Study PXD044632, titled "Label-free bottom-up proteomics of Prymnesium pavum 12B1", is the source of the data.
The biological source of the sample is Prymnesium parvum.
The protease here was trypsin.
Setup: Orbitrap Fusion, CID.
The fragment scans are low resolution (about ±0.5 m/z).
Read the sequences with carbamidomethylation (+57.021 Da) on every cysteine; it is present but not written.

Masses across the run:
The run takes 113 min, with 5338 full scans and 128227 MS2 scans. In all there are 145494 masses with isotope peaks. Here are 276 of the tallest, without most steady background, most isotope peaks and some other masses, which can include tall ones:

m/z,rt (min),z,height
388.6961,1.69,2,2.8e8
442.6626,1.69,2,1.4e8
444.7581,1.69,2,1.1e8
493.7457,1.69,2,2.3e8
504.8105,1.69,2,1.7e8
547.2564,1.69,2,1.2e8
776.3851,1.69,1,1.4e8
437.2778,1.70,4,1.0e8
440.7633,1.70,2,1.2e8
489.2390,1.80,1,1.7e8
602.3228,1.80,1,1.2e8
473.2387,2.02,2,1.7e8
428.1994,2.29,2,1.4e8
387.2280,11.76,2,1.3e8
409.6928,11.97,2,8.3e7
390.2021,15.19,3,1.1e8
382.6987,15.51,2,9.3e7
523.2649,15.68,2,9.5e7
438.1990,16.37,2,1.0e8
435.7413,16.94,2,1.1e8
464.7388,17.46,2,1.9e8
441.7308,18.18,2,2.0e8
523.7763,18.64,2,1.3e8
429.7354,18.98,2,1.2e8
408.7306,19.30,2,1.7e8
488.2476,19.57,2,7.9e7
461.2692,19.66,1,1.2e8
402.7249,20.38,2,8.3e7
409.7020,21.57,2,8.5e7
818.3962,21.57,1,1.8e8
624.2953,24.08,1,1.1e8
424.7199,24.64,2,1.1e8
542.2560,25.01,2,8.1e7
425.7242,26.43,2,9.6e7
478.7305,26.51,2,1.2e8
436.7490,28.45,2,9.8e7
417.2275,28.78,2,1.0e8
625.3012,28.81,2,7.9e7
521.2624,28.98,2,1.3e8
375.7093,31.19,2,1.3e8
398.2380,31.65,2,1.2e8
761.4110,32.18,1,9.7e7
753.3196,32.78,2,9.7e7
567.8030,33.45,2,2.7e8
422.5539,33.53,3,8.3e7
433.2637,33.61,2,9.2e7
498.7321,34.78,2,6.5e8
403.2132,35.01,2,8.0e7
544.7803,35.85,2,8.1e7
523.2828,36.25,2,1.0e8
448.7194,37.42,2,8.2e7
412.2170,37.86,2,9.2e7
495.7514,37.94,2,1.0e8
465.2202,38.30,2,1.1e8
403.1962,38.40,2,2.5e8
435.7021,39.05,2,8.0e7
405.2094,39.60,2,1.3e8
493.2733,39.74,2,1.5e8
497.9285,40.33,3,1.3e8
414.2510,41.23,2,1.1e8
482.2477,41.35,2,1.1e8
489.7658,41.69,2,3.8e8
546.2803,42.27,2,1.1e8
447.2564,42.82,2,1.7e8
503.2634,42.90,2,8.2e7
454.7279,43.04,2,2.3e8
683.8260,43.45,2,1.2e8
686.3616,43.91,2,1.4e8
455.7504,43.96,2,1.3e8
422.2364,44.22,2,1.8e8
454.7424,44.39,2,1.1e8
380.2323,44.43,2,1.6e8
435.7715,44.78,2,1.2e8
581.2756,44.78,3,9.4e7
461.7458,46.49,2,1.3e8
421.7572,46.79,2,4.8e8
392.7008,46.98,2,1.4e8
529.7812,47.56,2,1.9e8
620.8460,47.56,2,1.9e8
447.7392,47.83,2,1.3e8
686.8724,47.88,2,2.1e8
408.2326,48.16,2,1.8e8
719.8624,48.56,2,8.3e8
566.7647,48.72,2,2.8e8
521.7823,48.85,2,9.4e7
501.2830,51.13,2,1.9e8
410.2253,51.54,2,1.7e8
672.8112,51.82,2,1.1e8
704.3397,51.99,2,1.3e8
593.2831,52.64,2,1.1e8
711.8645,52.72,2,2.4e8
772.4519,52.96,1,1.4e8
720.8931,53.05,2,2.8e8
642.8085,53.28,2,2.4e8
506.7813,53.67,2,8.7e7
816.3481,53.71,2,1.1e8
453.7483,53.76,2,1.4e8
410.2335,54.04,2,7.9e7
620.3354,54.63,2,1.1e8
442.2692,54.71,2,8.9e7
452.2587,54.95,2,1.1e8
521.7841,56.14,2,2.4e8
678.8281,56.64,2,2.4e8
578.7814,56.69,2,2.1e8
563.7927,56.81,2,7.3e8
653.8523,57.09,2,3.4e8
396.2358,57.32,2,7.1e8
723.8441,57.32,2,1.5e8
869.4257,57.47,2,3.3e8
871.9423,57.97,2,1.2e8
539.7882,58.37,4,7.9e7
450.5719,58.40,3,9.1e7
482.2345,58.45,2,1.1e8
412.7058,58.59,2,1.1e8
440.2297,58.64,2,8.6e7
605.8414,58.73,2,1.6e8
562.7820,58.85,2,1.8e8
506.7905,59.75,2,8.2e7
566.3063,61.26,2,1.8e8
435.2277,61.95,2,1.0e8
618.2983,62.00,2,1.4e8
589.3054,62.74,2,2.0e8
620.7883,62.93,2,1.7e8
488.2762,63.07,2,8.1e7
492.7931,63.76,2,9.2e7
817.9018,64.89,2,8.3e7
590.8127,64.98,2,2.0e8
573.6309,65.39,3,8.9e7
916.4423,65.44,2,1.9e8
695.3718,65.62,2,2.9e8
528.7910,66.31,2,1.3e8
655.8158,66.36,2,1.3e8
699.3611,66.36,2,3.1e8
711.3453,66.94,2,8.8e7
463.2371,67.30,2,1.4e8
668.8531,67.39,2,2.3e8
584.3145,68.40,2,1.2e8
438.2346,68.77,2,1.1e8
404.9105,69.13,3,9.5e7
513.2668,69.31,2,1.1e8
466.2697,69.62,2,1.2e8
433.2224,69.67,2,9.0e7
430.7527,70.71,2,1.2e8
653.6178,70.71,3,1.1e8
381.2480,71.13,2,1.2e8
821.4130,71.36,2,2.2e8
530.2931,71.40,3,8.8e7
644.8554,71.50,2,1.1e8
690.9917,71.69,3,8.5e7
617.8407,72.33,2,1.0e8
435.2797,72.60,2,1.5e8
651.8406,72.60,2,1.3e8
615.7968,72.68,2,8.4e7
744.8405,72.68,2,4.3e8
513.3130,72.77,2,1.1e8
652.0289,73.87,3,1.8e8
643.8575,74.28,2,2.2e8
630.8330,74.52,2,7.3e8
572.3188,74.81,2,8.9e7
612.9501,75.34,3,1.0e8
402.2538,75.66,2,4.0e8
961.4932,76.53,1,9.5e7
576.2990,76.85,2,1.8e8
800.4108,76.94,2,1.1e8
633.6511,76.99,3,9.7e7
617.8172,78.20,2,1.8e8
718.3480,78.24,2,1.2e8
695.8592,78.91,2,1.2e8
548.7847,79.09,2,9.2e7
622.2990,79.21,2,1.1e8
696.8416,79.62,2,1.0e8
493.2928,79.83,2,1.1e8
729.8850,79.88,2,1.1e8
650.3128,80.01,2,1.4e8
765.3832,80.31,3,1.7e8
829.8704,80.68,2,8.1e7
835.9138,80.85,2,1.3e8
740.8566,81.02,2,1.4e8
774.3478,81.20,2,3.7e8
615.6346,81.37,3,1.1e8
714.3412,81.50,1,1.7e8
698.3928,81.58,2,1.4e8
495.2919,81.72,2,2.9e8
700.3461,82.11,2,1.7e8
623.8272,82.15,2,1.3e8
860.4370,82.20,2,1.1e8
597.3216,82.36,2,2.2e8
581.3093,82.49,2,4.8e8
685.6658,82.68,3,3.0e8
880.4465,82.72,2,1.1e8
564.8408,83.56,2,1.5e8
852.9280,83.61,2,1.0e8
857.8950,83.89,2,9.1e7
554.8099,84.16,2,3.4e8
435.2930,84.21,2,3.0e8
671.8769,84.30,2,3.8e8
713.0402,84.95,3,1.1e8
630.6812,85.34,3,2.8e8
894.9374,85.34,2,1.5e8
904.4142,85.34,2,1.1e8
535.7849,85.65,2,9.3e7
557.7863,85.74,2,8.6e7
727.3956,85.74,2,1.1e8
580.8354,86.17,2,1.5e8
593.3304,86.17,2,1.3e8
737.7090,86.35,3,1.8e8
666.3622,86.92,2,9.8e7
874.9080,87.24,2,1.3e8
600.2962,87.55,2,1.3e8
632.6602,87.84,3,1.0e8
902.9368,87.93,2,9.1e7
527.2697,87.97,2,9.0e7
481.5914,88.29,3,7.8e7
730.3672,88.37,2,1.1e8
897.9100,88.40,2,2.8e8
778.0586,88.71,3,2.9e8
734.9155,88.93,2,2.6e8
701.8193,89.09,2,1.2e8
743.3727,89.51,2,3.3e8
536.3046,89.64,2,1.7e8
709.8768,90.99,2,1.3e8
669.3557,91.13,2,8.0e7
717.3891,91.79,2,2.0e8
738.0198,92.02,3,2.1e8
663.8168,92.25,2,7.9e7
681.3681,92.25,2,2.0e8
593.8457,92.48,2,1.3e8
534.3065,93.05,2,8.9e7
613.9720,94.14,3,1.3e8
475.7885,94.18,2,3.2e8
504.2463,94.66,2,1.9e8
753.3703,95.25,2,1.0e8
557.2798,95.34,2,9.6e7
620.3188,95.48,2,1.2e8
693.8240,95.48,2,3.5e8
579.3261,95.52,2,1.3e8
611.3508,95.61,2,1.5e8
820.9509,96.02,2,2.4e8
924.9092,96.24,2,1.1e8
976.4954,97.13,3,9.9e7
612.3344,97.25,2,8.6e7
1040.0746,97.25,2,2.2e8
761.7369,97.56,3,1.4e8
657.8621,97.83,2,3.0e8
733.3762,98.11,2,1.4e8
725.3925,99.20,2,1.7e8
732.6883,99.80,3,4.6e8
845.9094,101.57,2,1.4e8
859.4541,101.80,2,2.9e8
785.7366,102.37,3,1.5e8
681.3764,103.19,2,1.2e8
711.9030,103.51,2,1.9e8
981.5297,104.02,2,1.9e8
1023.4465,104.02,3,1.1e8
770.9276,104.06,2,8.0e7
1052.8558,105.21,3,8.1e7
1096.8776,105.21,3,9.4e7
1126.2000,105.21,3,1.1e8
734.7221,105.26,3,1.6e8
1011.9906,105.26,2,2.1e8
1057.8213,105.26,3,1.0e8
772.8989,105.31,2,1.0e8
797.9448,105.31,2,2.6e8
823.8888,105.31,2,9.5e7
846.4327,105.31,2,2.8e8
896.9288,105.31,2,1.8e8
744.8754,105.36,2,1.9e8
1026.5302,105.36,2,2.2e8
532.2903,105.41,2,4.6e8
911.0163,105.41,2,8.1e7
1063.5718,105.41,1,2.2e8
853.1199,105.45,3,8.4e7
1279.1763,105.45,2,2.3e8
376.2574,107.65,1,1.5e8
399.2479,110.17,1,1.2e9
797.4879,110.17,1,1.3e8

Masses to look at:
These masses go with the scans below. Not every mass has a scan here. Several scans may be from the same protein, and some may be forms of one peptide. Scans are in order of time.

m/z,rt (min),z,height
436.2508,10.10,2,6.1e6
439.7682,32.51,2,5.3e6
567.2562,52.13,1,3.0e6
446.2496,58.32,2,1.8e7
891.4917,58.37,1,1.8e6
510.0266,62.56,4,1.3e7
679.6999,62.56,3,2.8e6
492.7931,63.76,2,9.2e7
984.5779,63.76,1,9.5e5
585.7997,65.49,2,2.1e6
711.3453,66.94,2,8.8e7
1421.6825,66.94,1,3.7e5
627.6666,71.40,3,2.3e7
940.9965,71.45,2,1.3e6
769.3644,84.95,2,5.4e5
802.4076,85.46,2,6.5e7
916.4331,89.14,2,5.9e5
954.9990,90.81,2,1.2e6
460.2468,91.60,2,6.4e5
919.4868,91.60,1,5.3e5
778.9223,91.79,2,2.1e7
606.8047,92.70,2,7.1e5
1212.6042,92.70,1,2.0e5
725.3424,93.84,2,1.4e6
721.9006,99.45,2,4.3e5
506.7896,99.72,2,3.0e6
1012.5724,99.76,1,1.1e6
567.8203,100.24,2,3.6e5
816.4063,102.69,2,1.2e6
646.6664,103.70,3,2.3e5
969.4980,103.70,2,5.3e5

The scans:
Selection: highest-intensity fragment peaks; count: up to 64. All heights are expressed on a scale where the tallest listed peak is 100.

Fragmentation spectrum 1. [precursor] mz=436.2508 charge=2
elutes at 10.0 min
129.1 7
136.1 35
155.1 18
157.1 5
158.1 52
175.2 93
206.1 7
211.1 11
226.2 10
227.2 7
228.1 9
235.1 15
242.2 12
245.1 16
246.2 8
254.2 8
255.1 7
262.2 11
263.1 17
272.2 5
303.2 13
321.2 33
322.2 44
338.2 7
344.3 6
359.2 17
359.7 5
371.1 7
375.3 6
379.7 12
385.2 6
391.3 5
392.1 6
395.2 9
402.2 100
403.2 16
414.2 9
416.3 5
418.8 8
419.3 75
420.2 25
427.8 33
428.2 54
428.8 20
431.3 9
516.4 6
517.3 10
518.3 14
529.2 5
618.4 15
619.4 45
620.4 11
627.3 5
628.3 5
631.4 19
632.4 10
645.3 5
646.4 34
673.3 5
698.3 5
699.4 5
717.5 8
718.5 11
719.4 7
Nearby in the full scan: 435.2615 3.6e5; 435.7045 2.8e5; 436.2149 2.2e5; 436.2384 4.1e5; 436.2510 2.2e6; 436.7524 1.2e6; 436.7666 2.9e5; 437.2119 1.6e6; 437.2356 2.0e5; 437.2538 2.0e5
ID: GPVTDVKR
Confidence: near certain, 99%
From: ATP synthase subunit alpha (AB1Y20_004605, A0AB34IZR1)
Fragment assignments:
155.1,b2
157.1,y1-H2O
158.1,y1-NH3
175.2,y1
226.2,a3
254.2,b3
303.2,y2
359.2,y6^2
385.2,y3-NH3
402.2,y3
403.2,y3 13C
428.2,precursor-NH3^2
517.3,y4
618.4,y5
699.4,y6-H2O
717.5,y6

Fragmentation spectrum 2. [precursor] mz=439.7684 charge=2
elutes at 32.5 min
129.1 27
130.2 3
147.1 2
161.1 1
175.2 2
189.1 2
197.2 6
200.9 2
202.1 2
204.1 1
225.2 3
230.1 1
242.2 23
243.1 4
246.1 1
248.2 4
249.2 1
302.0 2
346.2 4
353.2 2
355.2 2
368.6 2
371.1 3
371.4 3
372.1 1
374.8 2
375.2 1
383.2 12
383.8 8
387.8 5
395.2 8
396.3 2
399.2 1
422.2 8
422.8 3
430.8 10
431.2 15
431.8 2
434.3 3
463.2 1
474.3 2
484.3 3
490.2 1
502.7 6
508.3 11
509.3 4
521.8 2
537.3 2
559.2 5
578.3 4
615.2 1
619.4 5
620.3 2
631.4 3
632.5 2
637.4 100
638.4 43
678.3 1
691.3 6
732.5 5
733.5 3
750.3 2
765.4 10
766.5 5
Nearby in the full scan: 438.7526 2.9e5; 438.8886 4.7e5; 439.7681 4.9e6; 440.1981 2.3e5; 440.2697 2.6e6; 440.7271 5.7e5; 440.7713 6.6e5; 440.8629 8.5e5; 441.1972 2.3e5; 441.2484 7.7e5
ID: LKEIFTK
Confidence: near certain, 99%
From: ATP synthase subunit alpha (AB1Y20_004605, A0AB34IZR1)
Fragment assignments:
129.1,y1-H2O
147.1,y1
225.2,b2-NH3
242.2,b2
248.2,y2
353.2,b3-H2O
383.2,y6^2
395.2,y3
396.3,y3 13C
430.8,precursor-H2O^2
484.3,b4
508.3,y4
509.3,y4 13C
619.4,y5-H2O
631.4,b5
632.5,b5 13C
637.4,y5
638.4,y5 13C
732.5,b6
765.4,y6
766.5,y6 13C

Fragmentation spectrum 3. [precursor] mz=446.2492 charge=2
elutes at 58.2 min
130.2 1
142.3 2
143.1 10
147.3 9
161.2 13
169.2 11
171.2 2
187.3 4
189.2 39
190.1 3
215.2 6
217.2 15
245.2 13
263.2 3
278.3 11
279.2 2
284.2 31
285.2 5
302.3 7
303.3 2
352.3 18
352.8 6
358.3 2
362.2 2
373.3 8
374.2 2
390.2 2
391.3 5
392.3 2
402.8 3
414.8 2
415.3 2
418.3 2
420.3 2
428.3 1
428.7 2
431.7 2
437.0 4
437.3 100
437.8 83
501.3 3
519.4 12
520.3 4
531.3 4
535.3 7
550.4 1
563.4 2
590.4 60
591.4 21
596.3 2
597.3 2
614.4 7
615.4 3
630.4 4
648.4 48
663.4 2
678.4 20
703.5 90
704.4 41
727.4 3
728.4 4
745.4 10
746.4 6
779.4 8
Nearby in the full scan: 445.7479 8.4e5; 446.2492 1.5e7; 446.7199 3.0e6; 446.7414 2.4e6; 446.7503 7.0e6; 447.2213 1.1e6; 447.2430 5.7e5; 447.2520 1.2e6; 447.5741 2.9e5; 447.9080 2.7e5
ID: STIAQLMK
Confidence: near certain, 99%
From: ATP synthase subunit alpha (AB1Y20_004605, A0AB34IZR1)
Fragment assignments:
147.3,y1
161.2,a2
189.2,b2
278.3,y2
284.2,b3-H2O
302.3,b3
352.3,y6^2
391.3,y3
392.3,y3 13C
402.8,y7^2
437.3,precursor-H2O^2
501.3,b5
519.4,y4
520.3,y4 13C
590.4,y5
591.4,y5 13C
596.3,b6-H2O
614.4,b6
615.4,b6 13C
703.5,y6
704.4,y6 13C
727.4,b7-H2O
728.4,b7-NH3
745.4,b7
746.4,b7 13C

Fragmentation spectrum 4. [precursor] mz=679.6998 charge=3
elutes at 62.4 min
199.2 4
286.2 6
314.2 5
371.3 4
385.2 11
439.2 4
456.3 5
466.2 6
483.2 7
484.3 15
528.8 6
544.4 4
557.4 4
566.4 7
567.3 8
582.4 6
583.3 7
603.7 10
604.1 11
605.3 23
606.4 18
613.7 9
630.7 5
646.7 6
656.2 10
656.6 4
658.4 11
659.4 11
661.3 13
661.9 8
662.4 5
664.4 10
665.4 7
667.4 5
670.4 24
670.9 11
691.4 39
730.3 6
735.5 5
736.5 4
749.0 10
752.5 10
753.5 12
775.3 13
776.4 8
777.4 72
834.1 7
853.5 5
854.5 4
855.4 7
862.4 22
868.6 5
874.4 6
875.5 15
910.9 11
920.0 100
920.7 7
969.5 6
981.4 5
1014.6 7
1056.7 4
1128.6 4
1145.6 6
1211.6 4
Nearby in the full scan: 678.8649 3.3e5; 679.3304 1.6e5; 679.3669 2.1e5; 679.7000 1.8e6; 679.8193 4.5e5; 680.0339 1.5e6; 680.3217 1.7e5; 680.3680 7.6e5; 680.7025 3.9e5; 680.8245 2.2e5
ID: VVDGLGDPIDGKGPVTDVKR
Confidence: near certain, 99%
From: ATP synthase subunit alpha (AB1Y20_004605, A0AB34IZR1)
Fragment assignments:
199.2,b2
314.2,b3
371.3,b4
466.2,b5-H2O
484.3,b5
528.8,y10^2
603.7,b13-H2O^2 or b13-NH3^2
656.2,b7
661.3,b14^2
691.4,y13^2
749.0,y14^2
753.5,b8
777.4,y15^2
834.1,y16^2
862.4,y17^2
910.9,y18-H2O^2
920.0,y18^2
969.5,y19^2
981.4,b10
1056.7,y10

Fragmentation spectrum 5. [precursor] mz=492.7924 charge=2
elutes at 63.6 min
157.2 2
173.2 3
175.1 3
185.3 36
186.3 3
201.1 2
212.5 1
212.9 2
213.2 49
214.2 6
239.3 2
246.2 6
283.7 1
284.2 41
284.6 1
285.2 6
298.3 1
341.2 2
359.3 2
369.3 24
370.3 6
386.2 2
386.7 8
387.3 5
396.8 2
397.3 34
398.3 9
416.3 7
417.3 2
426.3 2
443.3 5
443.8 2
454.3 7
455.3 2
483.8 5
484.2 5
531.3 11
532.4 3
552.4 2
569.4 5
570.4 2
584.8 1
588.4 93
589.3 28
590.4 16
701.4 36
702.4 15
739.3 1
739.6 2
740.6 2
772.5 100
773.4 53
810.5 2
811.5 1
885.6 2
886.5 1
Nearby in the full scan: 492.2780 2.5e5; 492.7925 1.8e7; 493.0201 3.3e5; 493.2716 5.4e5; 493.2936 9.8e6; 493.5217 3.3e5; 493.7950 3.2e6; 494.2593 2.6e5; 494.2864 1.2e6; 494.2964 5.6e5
ID: VLAIGDGIAR
Confidence: near certain, 99%
From: ATP synthase subunit alpha (AB1Y20_004605, A0AB34IZR1)
Fragment assignments:
175.1,y1
185.3,a2
213.2,b2
246.2,y2
284.2,b3
341.2,y3-H2O
359.3,y3
369.3,a4
386.7,y8^2
397.3,b4
416.3,y4
417.3,y4 13C
426.3,a5
443.3,y9^2
454.3,b5
455.3,b5 13C
483.8,precursor-H2O^2
531.3,y5
532.4,y5 13C
569.4,b6
588.4,y6
589.3,y6 13C
701.4,y7
702.4,y7 13C
772.5,y8
773.4,y8 13C
810.5,b9
885.6,y9
886.5,y9 13C

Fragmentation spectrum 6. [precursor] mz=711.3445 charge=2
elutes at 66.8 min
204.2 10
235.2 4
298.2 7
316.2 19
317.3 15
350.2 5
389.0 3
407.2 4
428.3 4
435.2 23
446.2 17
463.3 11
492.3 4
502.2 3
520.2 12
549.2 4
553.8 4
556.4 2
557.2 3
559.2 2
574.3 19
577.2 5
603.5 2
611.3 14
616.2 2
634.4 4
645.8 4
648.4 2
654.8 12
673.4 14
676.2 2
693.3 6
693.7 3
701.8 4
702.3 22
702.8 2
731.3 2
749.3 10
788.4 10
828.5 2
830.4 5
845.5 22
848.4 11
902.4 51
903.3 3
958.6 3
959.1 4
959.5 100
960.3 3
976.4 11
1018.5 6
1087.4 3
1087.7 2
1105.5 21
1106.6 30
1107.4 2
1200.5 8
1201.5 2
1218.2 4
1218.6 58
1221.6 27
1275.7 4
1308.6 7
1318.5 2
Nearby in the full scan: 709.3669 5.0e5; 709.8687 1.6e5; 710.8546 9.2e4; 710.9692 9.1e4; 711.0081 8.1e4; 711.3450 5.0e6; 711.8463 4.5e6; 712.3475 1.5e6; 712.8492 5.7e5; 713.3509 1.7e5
ID: ISDFGGGDVQEIGK
Confidence: near certain, 99%
From: ATP synthase subunit alpha (AB1Y20_004605, A0AB34IZR1)
Fragment assignments:
204.2,y2
298.2,b3-H2O
316.2,b3
317.3,y3
428.3,y4-H2O
435.2,a4
446.2,y4
463.3,b4
492.3,a5
502.2,b5-H2O
520.2,b5
549.2,a6
553.8,y11^2
556.4,y5-H2O
574.3,y5
577.2,b6
611.3,y12^2
634.4,b7
645.8,y13-H2O^2
654.8,y13^2
673.4,y6
702.3,precursor-H2O^2
731.3,b8-H2O
749.3,b8
788.4,y7
828.5,y8-NH3
830.4,b9-H2O
845.5,y8
848.4,b9
902.4,y9
903.3,y9 13C
958.6,b10-H2O
959.5,y10
976.4,b10
1105.5,b11
1106.6,y11
1107.4,y11 13C
1200.5,b12-H2O
1218.6,b12
1221.6,y12
1275.7,b13
1308.6,y13

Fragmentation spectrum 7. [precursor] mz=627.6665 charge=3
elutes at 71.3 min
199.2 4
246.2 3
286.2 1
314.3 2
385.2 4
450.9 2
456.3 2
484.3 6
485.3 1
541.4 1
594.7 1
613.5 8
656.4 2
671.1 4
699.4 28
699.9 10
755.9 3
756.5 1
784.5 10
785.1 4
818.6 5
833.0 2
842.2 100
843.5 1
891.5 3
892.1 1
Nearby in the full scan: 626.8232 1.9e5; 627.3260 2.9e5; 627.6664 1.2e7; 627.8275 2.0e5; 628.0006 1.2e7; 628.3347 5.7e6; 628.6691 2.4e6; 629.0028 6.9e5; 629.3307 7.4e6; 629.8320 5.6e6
Compared with scan 4, the neutral mass is about 156.10 Da lighter. The peaks in common include that scan's b2, b3, b5 and b7. Moved by the same mass, divided by the ion's charge: scan 4's y13^2 to 613.5 (y12^2 here), y14^2 to 671.1 (y13^2 here), y15^2 to 699.4 (y14^2 here), y16^2 to 755.9 (y15^2 here), y17^2 to 784.5 (y16^2 here).
ID: VVDGLGDPIDGKGPVTDVK
Confidence: near certain, 99%
From: ATP synthase subunit alpha (AB1Y20_004605, A0AB34IZR1)
Fragment assignments:
199.2,b2
246.2,y2
314.3,b3
456.3,a5
484.3,b5
485.3,b5 13C
541.4,b6
613.5,y12^2
656.4,b7
671.1,y13^2
699.4,y14^2
755.9,y15^2
784.5,y16^2
818.6,b17^2
833.0,y17-H2O^2
842.2,y17^2
843.5,y8
891.5,y18^2

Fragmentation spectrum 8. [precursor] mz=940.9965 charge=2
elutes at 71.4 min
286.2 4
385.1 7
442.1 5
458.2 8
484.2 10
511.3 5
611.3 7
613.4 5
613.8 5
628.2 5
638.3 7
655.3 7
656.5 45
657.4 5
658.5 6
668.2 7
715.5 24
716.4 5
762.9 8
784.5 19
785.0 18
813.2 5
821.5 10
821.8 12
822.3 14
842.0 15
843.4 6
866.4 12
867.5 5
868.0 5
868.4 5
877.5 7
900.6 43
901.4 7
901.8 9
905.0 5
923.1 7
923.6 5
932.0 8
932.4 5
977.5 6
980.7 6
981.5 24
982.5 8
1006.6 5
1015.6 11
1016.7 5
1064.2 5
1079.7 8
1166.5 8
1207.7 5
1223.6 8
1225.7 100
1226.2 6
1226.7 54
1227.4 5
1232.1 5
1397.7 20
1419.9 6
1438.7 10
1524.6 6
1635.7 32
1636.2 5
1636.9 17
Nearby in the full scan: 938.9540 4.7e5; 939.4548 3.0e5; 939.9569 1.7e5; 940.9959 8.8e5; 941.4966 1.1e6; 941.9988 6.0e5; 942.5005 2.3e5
The same neutral mass as scan 7, at another charge and at about the same time. Shared peaks include scan 7's b5, b7, y8, y12^2, y16^2 and y17^2.
ID: VVDGLGDPIDGKGPVTDVK
Confidence: near certain, 99%
From: ATP synthase subunit alpha (AB1Y20_004605, A0AB34IZR1)
Fragment assignments:
286.2,a3
484.2,b5
613.4,y12^2
628.2,a7
638.3,b7-H2O
656.5,b7
657.4,b7 13C
658.5,y6
715.5,y7
716.4,y7 13C
784.5,y16^2
842.0,y17^2
843.4,y8
866.4,b9
867.5,b9 13C
900.6,y9
932.0,precursor-H2O^2
981.5,b10
982.5,b10 13C
1015.6,y10
1016.7,y10 13C
1166.5,b12
1207.7,y12-H2O
1223.6,b13
1225.7,y12
1397.7,y14
1419.9,b15
1635.7,b17

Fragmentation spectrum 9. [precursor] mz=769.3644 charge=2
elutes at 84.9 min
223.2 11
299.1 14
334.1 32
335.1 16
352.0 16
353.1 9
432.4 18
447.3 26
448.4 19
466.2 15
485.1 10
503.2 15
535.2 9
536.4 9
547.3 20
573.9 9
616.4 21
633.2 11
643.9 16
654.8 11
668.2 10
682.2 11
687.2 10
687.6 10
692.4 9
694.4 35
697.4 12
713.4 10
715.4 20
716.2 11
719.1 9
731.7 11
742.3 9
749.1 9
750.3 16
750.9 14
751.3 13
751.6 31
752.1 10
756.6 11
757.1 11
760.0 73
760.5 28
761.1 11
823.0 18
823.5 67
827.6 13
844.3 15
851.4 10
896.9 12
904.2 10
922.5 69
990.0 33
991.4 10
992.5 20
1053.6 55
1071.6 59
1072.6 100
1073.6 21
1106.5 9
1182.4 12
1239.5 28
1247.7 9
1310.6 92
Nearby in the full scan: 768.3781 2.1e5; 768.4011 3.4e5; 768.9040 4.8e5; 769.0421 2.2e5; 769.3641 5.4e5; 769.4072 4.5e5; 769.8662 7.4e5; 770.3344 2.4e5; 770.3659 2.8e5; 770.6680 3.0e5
ID: VQAGEMVEFDSGLR
Confidence: near certain, 99%
From: ATP synthase subunit alpha (AB1Y20_004605, A0AB34IZR1)
Fragment assignments:
299.1,b3
432.4,y4
485.1,b5
547.3,y5
616.4,b6
694.4,y6
697.4,b7-H2O
715.4,b7
716.2,b7 13C
760.0,precursor-H2O^2
823.5,y7
844.3,b8
922.5,y8
991.4,b9
1053.6,y9
1106.5,b10
1182.4,y10
1239.5,y11
1310.6,y12

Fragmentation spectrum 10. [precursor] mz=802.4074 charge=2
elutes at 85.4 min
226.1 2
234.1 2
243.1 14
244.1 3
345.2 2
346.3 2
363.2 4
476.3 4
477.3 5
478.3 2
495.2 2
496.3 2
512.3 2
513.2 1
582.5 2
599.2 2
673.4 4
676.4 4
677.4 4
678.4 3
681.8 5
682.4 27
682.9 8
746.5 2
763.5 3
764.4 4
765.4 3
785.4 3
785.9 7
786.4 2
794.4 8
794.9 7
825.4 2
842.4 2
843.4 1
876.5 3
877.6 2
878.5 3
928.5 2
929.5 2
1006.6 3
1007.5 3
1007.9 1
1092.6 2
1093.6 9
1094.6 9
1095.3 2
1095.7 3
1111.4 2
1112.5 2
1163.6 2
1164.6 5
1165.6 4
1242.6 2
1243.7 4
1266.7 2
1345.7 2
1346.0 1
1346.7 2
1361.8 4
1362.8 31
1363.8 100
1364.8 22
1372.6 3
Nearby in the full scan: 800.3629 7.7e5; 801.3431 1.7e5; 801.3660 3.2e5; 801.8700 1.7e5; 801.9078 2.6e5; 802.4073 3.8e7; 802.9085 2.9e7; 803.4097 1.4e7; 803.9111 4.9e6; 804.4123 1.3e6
ID: NQPTASELSSIIESK
Confidence: very likely, 90%
From: ATP synthase subunit alpha (AB1Y20_004605, A0AB34IZR1)
Fragment assignments:
226.1,b2-NH3
243.1,b2
363.2,y3
476.3,y4
495.2,b5-NH3
512.3,b5
676.4,y6
746.5,y7-NH3
763.5,y7
794.4,precursor-NH3^2
876.5,y8
877.6,y8 13C
928.5,b9
1092.6,y10
1163.6,y11
1361.8,y13

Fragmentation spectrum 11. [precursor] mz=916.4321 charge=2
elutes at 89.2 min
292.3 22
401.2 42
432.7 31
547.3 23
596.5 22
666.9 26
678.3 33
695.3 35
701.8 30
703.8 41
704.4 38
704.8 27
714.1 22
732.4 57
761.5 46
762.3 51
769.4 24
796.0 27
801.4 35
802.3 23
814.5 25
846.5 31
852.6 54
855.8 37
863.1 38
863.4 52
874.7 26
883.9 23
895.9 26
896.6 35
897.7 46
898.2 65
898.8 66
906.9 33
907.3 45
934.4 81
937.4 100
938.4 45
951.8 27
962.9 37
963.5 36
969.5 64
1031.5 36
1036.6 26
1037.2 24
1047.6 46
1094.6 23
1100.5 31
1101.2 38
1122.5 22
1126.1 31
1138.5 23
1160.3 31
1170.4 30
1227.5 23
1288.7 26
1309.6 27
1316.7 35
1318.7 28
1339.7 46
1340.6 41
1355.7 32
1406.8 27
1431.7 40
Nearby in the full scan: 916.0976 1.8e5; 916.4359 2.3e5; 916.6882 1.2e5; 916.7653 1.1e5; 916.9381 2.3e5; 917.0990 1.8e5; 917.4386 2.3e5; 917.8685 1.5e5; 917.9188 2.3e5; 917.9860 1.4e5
ID: VAEAETALLAMDTDPER
Confidence: near certain, 99%
From: Major facilitator superfamily (MFS) profile domain-containing protein (AB1Y20_019942, A0AB34JXC0)
Fragment assignments:
401.2,y3
666.9,y12^2
732.4,y6
863.4,y7
907.3,precursor-H2O^2
934.4,y8
969.5,b10
1047.6,y9
1100.5,b11
1160.3,y10
1288.7,a13
1316.7,b13
1431.7,b14

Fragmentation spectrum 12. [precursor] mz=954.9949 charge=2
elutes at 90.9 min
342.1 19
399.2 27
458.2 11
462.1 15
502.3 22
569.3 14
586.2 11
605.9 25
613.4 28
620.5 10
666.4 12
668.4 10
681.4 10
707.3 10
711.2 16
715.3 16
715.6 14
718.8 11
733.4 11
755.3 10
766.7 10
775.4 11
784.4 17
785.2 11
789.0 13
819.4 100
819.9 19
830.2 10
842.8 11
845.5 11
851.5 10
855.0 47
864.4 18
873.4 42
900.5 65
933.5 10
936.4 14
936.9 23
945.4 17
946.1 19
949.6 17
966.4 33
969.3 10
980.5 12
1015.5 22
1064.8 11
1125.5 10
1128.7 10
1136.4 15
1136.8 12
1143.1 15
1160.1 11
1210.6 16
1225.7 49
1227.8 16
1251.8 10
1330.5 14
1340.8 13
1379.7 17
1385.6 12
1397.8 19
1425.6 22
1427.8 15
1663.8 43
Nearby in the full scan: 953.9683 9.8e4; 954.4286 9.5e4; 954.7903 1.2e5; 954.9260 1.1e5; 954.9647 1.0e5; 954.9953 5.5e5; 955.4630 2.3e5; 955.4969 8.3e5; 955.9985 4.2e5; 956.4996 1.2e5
Compared with scan 8, the neutral mass is about 28.00 Da heavier. The peaks in common include scan 8's y7, y9, y10, y12, y12^2, y14 and y16^2. Shifted by that mass: that scan's b17 to 1663.8.
ID: [+27.9949]-VVDGLGDPIDGKGPVTDVK
Confidence: very likely, 85%
From: ATP synthase subunit alpha (AB1Y20_004605, A0AB34IZR1)
Fragment assignments:
342.1,b3
399.2,b4
462.1,y4
569.3,b6
613.4,y12^2
715.3,y7
784.4,y16^2
900.5,y9
946.1,precursor-H2O^2
1015.5,y10
1128.7,y11
1225.7,y12
1340.8,y13
1379.7,y14-H2O
1397.8,y14
1663.8,b17

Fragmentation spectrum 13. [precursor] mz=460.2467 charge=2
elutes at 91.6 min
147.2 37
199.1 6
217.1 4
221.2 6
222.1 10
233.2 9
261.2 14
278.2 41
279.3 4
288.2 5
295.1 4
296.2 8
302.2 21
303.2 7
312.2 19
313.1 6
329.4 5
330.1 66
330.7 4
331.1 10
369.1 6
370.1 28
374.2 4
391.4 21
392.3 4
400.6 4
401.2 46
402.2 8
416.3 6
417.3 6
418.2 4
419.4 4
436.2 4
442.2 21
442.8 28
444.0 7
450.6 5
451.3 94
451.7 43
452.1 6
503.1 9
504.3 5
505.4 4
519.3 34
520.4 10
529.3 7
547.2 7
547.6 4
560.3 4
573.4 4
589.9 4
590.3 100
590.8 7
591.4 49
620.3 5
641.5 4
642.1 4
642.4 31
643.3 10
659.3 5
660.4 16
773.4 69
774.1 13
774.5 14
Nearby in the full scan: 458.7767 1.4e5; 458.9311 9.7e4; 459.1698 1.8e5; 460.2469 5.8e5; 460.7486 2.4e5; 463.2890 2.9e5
Relative to scan 3, the neutral mass is about 28.00 Da heavier. Shared peaks include scan 3's y1, y2, y3, y4 and y5. Shifted by that mass: scan 3's b2 to 217.1, b3 to 330.1, b5 to 529.3, b6 to 642.4, b7 to 773.4.
ID: [+27.9949]-STIAQLMK
Confidence: very likely, 90%
From: ATP synthase subunit alpha (AB1Y20_004605, A0AB34IZR1)
Fragment assignments:
147.2,y1
199.1,b2-H2O
217.1,b2
261.2,y2-NH3
278.2,y2
296.2,y5^2
302.2,a3
312.2,b3-H2O
330.1,b3
391.4,y3
392.3,y3 13C
401.2,b4
402.2,b4 13C
451.3,precursor-H2O^2
519.3,y4
520.4,y4 13C
529.3,b5
573.4,y5-NH3
590.3,y5
642.4,b6
643.3,b6 13C
773.4,b7

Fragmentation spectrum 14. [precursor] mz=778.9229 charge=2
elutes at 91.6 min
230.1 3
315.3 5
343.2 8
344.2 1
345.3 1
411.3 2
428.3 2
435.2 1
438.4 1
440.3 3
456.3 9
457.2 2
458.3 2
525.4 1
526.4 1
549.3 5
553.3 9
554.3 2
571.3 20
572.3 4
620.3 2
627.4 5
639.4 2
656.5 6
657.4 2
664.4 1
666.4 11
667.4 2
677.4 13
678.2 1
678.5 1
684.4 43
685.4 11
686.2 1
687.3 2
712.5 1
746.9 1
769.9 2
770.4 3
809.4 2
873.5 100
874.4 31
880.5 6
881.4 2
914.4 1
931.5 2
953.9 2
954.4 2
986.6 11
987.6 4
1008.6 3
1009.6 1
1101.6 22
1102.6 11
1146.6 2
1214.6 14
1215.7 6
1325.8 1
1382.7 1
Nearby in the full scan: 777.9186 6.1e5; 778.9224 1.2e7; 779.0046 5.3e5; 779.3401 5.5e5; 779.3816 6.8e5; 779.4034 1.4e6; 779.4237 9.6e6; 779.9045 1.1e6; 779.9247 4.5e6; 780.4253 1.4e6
ID: TGAIIDIPVGAGM[+15.9949]LGR
Confidence: near certain, 99%
From: ATP synthase subunit alpha (AB1Y20_004605, A0AB34IZR1)
Fragment assignments:
230.1,b3
315.3,a4
343.2,b4
428.3,a5
456.3,b5
457.2,b5 13C
549.3,y5
553.3,b6-H2O
554.3,b6-H2O 13C
571.3,b6
572.3,b6 13C
620.3,y6
656.5,a7
666.4,b7-H2O
677.4,y7
678.2,y7 13C
684.4,b7
685.4,b7 13C
769.9,precursor-H2O^2
873.5,y9
874.4,y9 13C
880.5,b9
881.4,b9 13C
986.6,y10
987.6,y10 13C
1008.6,b11
1009.6,b11 13C
1101.6,y11
1102.6,y11 13C
1214.6,y12
1215.7,y12 13C

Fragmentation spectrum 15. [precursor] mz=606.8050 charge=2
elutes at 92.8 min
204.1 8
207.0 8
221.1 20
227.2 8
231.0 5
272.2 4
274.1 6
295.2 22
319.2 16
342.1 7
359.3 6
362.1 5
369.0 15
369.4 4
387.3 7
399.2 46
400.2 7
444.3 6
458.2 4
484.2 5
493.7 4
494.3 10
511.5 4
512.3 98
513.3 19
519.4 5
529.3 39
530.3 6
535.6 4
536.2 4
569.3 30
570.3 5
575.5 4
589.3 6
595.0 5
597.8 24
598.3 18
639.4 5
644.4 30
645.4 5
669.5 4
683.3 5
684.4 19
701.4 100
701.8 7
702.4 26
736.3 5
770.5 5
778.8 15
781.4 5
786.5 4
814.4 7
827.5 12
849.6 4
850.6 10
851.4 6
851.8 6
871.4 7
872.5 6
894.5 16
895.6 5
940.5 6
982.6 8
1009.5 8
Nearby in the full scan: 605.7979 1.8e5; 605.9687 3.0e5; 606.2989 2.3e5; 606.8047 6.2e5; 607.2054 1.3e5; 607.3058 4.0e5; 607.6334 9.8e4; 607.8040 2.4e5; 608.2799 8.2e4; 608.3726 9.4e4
Against scan 12, this peptide measures about 696.38 Da lighter. Shared peaks include that scan's b4 and b6. Moved by the same mass: scan 12's y9 to 204.1 (y2 here), y10 to 319.2 (y3 here), y12 to 529.3 (y5 here), y13 to 644.4 (y6 here), y14 to 701.4 (y7 here).
ID: [+27.9949]-VVDGLGDPIDGK
Confidence: very likely, 90%
From: ATP synthase subunit alpha (AB1Y20_004605, A0AB34IZR1)
Fragment assignments:
204.1,y2
227.2,b2
319.2,y3
399.2,b4
400.2,b4 13C
484.2,a5
493.7,y10^2
494.3,b5-H2O
512.3,b5
513.3,b5 13C
529.3,y5
530.3,y5 13C
569.3,b6
570.3,b6 13C
597.8,precursor-H2O^2
644.4,y6
645.4,y6 13C
683.3,y7-H2O
684.4,b7
701.4,y7
781.4,b8
814.4,y8
871.4,y9
894.5,b9
895.6,b9 13C
1009.5,b10

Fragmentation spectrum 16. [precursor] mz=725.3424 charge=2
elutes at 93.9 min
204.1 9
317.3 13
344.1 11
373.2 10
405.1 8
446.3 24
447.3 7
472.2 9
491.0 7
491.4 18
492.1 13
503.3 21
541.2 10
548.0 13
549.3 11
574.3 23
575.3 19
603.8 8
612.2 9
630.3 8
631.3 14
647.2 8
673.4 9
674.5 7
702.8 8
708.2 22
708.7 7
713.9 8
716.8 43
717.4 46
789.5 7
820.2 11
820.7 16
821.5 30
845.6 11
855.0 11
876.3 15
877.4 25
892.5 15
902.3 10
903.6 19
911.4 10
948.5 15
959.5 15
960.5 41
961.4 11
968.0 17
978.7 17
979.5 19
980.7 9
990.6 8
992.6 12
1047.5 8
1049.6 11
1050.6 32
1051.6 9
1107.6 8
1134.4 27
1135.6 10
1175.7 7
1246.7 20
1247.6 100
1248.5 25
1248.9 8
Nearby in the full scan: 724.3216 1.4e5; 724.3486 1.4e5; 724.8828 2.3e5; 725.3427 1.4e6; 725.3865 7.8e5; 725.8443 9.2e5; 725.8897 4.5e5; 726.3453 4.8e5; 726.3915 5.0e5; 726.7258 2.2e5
Against scan 6, the neutral mass is about 28.00 Da heavier. The peaks in common include scan 6's y2, y3, y4, y5, y6, y8, y9 and y10. Shifted by that mass: scan 6's b3 to 344.1, b4 to 491.4, b9 to 876.3, b12 to 1246.7.
ID: [+27.9949]-ISDFGGGDVQEIGK
Confidence: very likely, 85%
From: ATP synthase subunit alpha (AB1Y20_004605, A0AB34IZR1)
Fragment assignments:
204.1,y2
317.3,y3
344.1,b3
446.3,y4
447.3,y4 13C
491.4,b4
574.3,y5
673.4,y6
716.8,precursor-H2O^2
845.6,y8
876.3,b9
902.3,y9
959.5,y10
1246.7,b12

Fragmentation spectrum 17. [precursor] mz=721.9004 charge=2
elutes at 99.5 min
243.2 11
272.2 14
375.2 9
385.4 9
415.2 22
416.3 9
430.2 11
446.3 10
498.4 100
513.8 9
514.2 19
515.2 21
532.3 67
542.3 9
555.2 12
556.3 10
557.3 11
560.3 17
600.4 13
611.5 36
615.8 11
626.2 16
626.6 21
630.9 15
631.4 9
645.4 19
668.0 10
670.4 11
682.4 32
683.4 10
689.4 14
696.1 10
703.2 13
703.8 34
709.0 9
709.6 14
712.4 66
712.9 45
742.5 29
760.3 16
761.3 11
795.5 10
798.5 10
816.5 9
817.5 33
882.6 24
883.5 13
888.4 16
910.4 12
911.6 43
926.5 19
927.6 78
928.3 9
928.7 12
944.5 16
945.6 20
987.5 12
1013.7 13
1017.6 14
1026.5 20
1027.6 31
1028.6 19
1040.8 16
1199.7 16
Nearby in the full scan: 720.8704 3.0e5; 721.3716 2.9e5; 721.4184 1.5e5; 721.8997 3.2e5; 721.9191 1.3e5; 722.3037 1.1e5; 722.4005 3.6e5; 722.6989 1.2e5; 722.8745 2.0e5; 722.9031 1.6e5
ID: VLAAAEAGDLPLFR
Confidence: near certain, 99%
From: Uncharacterized protein (AB1Y20_005605, A0AB34J6Q5)
Fragment assignments:
532.3,y4
555.2,b6
645.4,y5
712.9,precursor-H2O^2
742.5,y6-H2O
798.5,b9
817.5,y7
888.4,y8
911.6,b10
1017.6,y9

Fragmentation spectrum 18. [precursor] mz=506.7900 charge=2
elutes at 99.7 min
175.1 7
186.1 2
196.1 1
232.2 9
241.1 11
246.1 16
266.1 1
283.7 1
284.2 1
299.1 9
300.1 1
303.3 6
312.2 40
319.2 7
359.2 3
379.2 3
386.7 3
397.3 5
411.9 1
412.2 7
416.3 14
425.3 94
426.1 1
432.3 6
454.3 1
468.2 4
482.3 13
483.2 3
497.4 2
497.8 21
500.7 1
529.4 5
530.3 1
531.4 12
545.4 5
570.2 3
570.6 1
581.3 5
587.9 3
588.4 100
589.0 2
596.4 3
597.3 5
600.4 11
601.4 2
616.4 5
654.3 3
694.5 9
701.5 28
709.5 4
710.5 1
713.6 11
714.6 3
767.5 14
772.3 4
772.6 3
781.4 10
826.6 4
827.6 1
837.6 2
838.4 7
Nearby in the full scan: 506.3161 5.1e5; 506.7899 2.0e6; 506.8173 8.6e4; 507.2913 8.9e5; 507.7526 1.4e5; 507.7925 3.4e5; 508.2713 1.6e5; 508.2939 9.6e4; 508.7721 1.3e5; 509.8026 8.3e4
Against scan 5, this peptide measures about 28.00 Da heavier. The peaks in common include that scan's y1, y2, y3, y4, y5, y6, y7 and y8^2. Shifted by that mass: that scan's b2 to 241.1, b3 to 312.2, b4 to 425.3, b5 to 482.3, b6 to 597.3.
ID: [+27.9949]-VLAIGDGIAR
Confidence: very likely, 90%
From: ATP synthase subunit alpha (AB1Y20_004605, A0AB34IZR1)
Fragment assignments:
175.1,y1
241.1,b2
246.1,y2
312.2,b3
359.2,y3
386.7,y8^2
397.3,a4
416.3,y4
425.3,b4
426.1,b4 13C
482.3,b5
483.2,b5 13C
497.8,precursor-H2O^2
531.4,y5
588.4,y6
597.3,b6
654.3,b7
701.5,y7
767.5,b8
838.4,b9

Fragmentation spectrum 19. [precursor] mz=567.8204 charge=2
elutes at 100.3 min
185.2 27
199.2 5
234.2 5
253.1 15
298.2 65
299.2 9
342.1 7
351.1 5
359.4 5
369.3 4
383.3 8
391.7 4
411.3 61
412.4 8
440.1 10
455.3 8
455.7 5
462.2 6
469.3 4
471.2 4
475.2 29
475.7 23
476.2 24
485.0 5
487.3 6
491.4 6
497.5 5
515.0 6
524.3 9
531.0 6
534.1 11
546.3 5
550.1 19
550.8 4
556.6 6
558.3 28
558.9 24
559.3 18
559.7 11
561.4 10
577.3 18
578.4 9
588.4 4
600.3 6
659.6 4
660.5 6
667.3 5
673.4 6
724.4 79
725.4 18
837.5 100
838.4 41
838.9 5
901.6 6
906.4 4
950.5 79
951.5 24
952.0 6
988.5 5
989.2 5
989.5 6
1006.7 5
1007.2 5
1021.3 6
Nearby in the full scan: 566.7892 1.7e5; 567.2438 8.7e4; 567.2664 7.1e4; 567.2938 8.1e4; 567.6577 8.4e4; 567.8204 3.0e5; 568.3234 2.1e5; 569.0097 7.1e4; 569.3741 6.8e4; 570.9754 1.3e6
ID: ALIIFDDLSK
Confidence: near certain, 99%
From: ATP synthase subunit alpha (AB1Y20_004605, A0AB34IZR1)
Fragment assignments:
185.2,b2
234.2,y2
298.2,b3
383.3,a4
411.3,b4
412.4,b4 13C
462.2,y4
475.7,y8^2
558.3,b5
558.9,precursor-H2O^2
577.3,y5
578.4,y5 13C
673.4,b6
724.4,y6
725.4,y6 13C
837.5,y7
838.4,y7 13C
901.6,b8
950.5,y8
951.5,y8 13C
988.5,b9

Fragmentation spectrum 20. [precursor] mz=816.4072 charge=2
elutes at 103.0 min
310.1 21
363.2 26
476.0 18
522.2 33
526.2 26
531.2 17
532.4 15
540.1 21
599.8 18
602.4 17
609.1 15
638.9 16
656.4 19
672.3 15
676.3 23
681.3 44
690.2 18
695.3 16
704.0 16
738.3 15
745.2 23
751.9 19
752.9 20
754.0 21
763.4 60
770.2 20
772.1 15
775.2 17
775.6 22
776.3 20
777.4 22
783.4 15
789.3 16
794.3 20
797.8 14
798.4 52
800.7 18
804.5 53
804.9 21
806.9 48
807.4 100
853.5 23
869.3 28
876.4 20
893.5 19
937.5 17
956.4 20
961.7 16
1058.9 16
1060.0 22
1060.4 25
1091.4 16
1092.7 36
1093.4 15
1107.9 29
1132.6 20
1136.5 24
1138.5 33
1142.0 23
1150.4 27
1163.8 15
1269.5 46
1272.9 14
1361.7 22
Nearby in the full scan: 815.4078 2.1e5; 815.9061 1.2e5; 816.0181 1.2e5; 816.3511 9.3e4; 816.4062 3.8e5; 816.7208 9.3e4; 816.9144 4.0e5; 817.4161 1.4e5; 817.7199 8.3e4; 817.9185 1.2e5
Compared with scan 10, the neutral mass is about 28.00 Da heavier. Shared peaks include scan 10's y3, y6, y7, y8, y10, y11 and y13. Moved by the same mass: scan 10's b5 to 540.1, b9 to 956.4.
ID: [+27.9949]-NQPTASELSSIIESK
Confidence: very likely, 85%
From: ATP synthase subunit alpha (AB1Y20_004605, A0AB34IZR1)
Fragment assignments:
363.2,y3
522.2,b5-H2O
540.1,b5
609.1,b6-H2O
676.3,y6
681.3,y13^2
738.3,b7-H2O
763.4,y7
807.4,precursor-H2O^2
869.3,b8
876.4,y8
956.4,b9
1092.7,y10
1138.5,b11-H2O
1163.8,y11
1269.5,b12
1361.7,y13

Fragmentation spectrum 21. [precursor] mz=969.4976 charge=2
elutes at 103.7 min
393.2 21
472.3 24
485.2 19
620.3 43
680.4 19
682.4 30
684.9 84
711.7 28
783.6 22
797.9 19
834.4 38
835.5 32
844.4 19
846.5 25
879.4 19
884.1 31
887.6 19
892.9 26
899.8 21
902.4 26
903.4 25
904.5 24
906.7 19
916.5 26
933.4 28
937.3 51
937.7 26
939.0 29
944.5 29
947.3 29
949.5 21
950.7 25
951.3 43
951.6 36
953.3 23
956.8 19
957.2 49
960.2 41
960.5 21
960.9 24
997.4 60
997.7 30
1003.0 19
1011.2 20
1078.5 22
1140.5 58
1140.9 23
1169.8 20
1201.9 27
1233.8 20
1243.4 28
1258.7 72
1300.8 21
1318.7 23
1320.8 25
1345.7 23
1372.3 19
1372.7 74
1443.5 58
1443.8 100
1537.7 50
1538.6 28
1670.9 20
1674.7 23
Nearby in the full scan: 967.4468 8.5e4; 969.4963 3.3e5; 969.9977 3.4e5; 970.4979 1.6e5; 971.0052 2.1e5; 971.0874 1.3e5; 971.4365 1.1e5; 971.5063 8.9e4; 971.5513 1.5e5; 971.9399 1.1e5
ID: APVNLANGGFYTISESLGK
Confidence: very likely, 90%
From: Plastid lipid-associated protein/fibrillin conserved domain-containing protein (AB1Y20_004585, A0AB34IXX3)
Fragment assignments:
620.3,y6
680.4,b7
834.4,y8
960.2,precursor-H2O^2
997.4,y9
1258.7,y12
1300.8,b13-H2O
1318.7,b13
1372.7,y13
1443.8,y14
1670.9,y16

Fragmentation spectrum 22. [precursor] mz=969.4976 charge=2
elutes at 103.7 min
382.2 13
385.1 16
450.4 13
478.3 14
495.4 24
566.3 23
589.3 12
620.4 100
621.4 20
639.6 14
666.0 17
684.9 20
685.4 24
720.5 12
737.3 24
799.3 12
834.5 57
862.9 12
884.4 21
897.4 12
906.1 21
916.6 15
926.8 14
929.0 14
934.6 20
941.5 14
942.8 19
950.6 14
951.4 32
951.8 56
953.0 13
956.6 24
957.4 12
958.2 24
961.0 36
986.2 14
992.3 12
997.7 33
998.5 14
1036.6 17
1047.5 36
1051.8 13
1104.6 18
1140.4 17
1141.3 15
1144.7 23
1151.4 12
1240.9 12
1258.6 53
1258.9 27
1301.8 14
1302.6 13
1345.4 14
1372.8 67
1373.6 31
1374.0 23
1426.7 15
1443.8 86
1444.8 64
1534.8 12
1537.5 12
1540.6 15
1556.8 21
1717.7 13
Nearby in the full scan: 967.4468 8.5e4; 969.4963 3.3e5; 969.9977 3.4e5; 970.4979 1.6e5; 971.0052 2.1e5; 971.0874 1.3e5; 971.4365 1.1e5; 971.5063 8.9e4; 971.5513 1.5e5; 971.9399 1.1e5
The same precursor as scan 21 and at about the same time. The peaks in common include that scan's y6, y8, y9, y12, y13 and y14.
ID: APVNLANGGFYTISESLGK
Confidence: near certain, 99%
From: Plastid lipid-associated protein/fibrillin conserved domain-containing protein (AB1Y20_004585, A0AB34IXX3)
Fragment assignments:
382.2,b4
478.3,b5-NH3
495.4,b5
566.3,b6
620.4,y6
621.4,y6 13C
720.5,b8-NH3
737.3,b8
834.5,y8
941.5,b10
961.0,precursor-H2O^2
997.7,y9
998.5,y9 13C
1104.6,b11
1144.7,y10
1258.6,y12
1301.8,b13-NH3
1302.6,b13-NH3 13C
1372.8,y13
1373.6,y13 13C
1426.7,y14-NH3
1443.8,y14
1444.8,y14 13C
1534.8,b15
1556.8,y15

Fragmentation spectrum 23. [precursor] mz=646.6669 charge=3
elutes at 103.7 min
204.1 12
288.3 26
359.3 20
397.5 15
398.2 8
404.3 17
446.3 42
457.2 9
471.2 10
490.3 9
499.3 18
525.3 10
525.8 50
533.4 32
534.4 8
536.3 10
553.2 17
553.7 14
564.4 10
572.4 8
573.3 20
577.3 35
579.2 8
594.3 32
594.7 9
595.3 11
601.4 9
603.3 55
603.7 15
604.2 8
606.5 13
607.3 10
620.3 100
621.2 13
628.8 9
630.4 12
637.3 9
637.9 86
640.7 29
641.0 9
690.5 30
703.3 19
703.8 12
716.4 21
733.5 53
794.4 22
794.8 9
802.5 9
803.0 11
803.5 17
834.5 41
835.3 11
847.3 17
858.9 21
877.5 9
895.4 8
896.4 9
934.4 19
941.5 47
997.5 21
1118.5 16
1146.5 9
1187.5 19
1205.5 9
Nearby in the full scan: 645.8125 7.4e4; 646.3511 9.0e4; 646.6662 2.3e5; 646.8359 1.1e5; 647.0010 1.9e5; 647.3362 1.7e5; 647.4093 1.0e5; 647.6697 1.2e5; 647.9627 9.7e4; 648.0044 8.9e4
Same neutral mass as scan 21, in a different charge state and at about the same time. The peaks in common include that scan's y6, y8 and y9.
ID: APVNLANGGFYTISESLGK
Confidence: near certain, 99%
From: Plastid lipid-associated protein/fibrillin conserved domain-containing protein (AB1Y20_004585, A0AB34IXX3)
Fragment assignments:
204.1,y2
398.2,b9^2
404.3,y4
471.2,b10^2
499.3,y9^2
533.4,y5
534.4,y5 13C
553.2,b11^2
573.3,y10^2
594.3,b12-H2O^2
601.4,y11^2
603.3,b12^2
620.3,y6
621.2,y6 13C
640.7,precursor-H2O^3
703.3,b14^2
716.4,y7-NH3
733.5,y7
794.4,b9
802.5,b16-H2O^2
834.5,y8
835.3,y8 13C
896.4,b18^2
934.4,y18^2
941.5,b10
997.5,y9
1205.5,b12

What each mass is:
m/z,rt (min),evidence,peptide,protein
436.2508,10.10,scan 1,GPVTDVKR,ATP synthase subunit alpha (A0AB34IZR1)
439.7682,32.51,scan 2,LKEIFTK,ATP synthase subunit alpha (A0AB34IZR1)
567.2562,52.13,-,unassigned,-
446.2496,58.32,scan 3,STIAQLMK,ATP synthase subunit alpha (A0AB34IZR1)
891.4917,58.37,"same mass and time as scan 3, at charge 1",STIAQLMK,ATP synthase subunit alpha (A0AB34IZR1)
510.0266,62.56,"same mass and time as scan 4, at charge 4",VVDGLGDPIDGKGPVTDVKR,ATP synthase subunit alpha (A0AB34IZR1)
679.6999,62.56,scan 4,VVDGLGDPIDGKGPVTDVKR,ATP synthase subunit alpha (A0AB34IZR1)
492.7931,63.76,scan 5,VLAIGDGIAR,ATP synthase subunit alpha (A0AB34IZR1)
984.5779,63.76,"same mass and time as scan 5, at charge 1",VLAIGDGIAR,ATP synthase subunit alpha (A0AB34IZR1)
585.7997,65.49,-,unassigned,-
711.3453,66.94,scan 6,ISDFGGGDVQEIGK,ATP synthase subunit alpha (A0AB34IZR1)
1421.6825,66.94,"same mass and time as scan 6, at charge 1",ISDFGGGDVQEIGK,ATP synthase subunit alpha (A0AB34IZR1)
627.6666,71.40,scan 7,VVDGLGDPIDGKGPVTDVK,ATP synthase subunit alpha (A0AB34IZR1)
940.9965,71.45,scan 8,VVDGLGDPIDGKGPVTDVK,ATP synthase subunit alpha (A0AB34IZR1)
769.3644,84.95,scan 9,VQAGEMVEFDSGLR,ATP synthase subunit alpha (A0AB34IZR1)
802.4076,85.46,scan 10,NQPTASELSSIIESK,ATP synthase subunit alpha (A0AB34IZR1)
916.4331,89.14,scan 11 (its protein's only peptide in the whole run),VAEAETALLAMDTDPER,Major facilitator superfamily (MFS) profile domain-containing protein (A0AB34JXC0) (rests on one peptide)
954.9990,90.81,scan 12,[+27.9949]-VVDGLGDPIDGKGPVTDVK,ATP synthase subunit alpha (A0AB34IZR1)
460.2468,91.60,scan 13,[+27.9949]-STIAQLMK,ATP synthase subunit alpha (A0AB34IZR1)
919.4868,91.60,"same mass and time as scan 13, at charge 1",[+27.9949]-STIAQLMK,ATP synthase subunit alpha (A0AB34IZR1)
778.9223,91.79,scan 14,TGAIIDIPVGAGM[+15.9949]LGR,ATP synthase subunit alpha (A0AB34IZR1)
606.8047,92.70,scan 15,[+27.9949]-VVDGLGDPIDGK,ATP synthase subunit alpha (A0AB34IZR1)
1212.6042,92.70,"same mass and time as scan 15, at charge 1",[+27.9949]-VVDGLGDPIDGK,ATP synthase subunit alpha (A0AB34IZR1)
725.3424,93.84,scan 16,[+27.9949]-ISDFGGGDVQEIGK,ATP synthase subunit alpha (A0AB34IZR1)
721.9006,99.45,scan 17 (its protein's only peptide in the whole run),VLAAAEAGDLPLFR,Uncharacterized protein (A0AB34J6Q5) (rests on one peptide)
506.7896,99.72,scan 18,[+27.9949]-VLAIGDGIAR,ATP synthase subunit alpha (A0AB34IZR1)
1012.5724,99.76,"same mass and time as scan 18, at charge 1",[+27.9949]-VLAIGDGIAR,ATP synthase subunit alpha (A0AB34IZR1)
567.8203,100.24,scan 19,ALIIFDDLSK,ATP synthase subunit alpha (A0AB34IZR1)
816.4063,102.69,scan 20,[+27.9949]-NQPTASELSSIIESK,ATP synthase subunit alpha (A0AB34IZR1)
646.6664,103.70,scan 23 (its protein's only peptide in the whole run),APVNLANGGFYTISESLGK,Plastid lipid-associated protein/fibrillin conserved domain-containing protein (A0AB34IXX3) (rests on one peptide)
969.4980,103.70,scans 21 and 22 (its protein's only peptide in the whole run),APVNLANGGFYTISESLGK,Plastid lipid-associated protein/fibrillin conserved domain-containing protein (A0AB34IXX3) (rests on one peptide)

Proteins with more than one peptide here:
- Scans 1, 2, 3, 4, 5, 6, 7, 8, 9, 10, 12, 13, 14, 15, 16, 18, 19 and 20: 12 peptides of ATP synthase subunit alpha (AB1Y20_004605, A0AB34IZR1). These scans cover residues 72-110, 117-130, 161-196, 281-288, 334-343 and 567-573 of its 580 residues.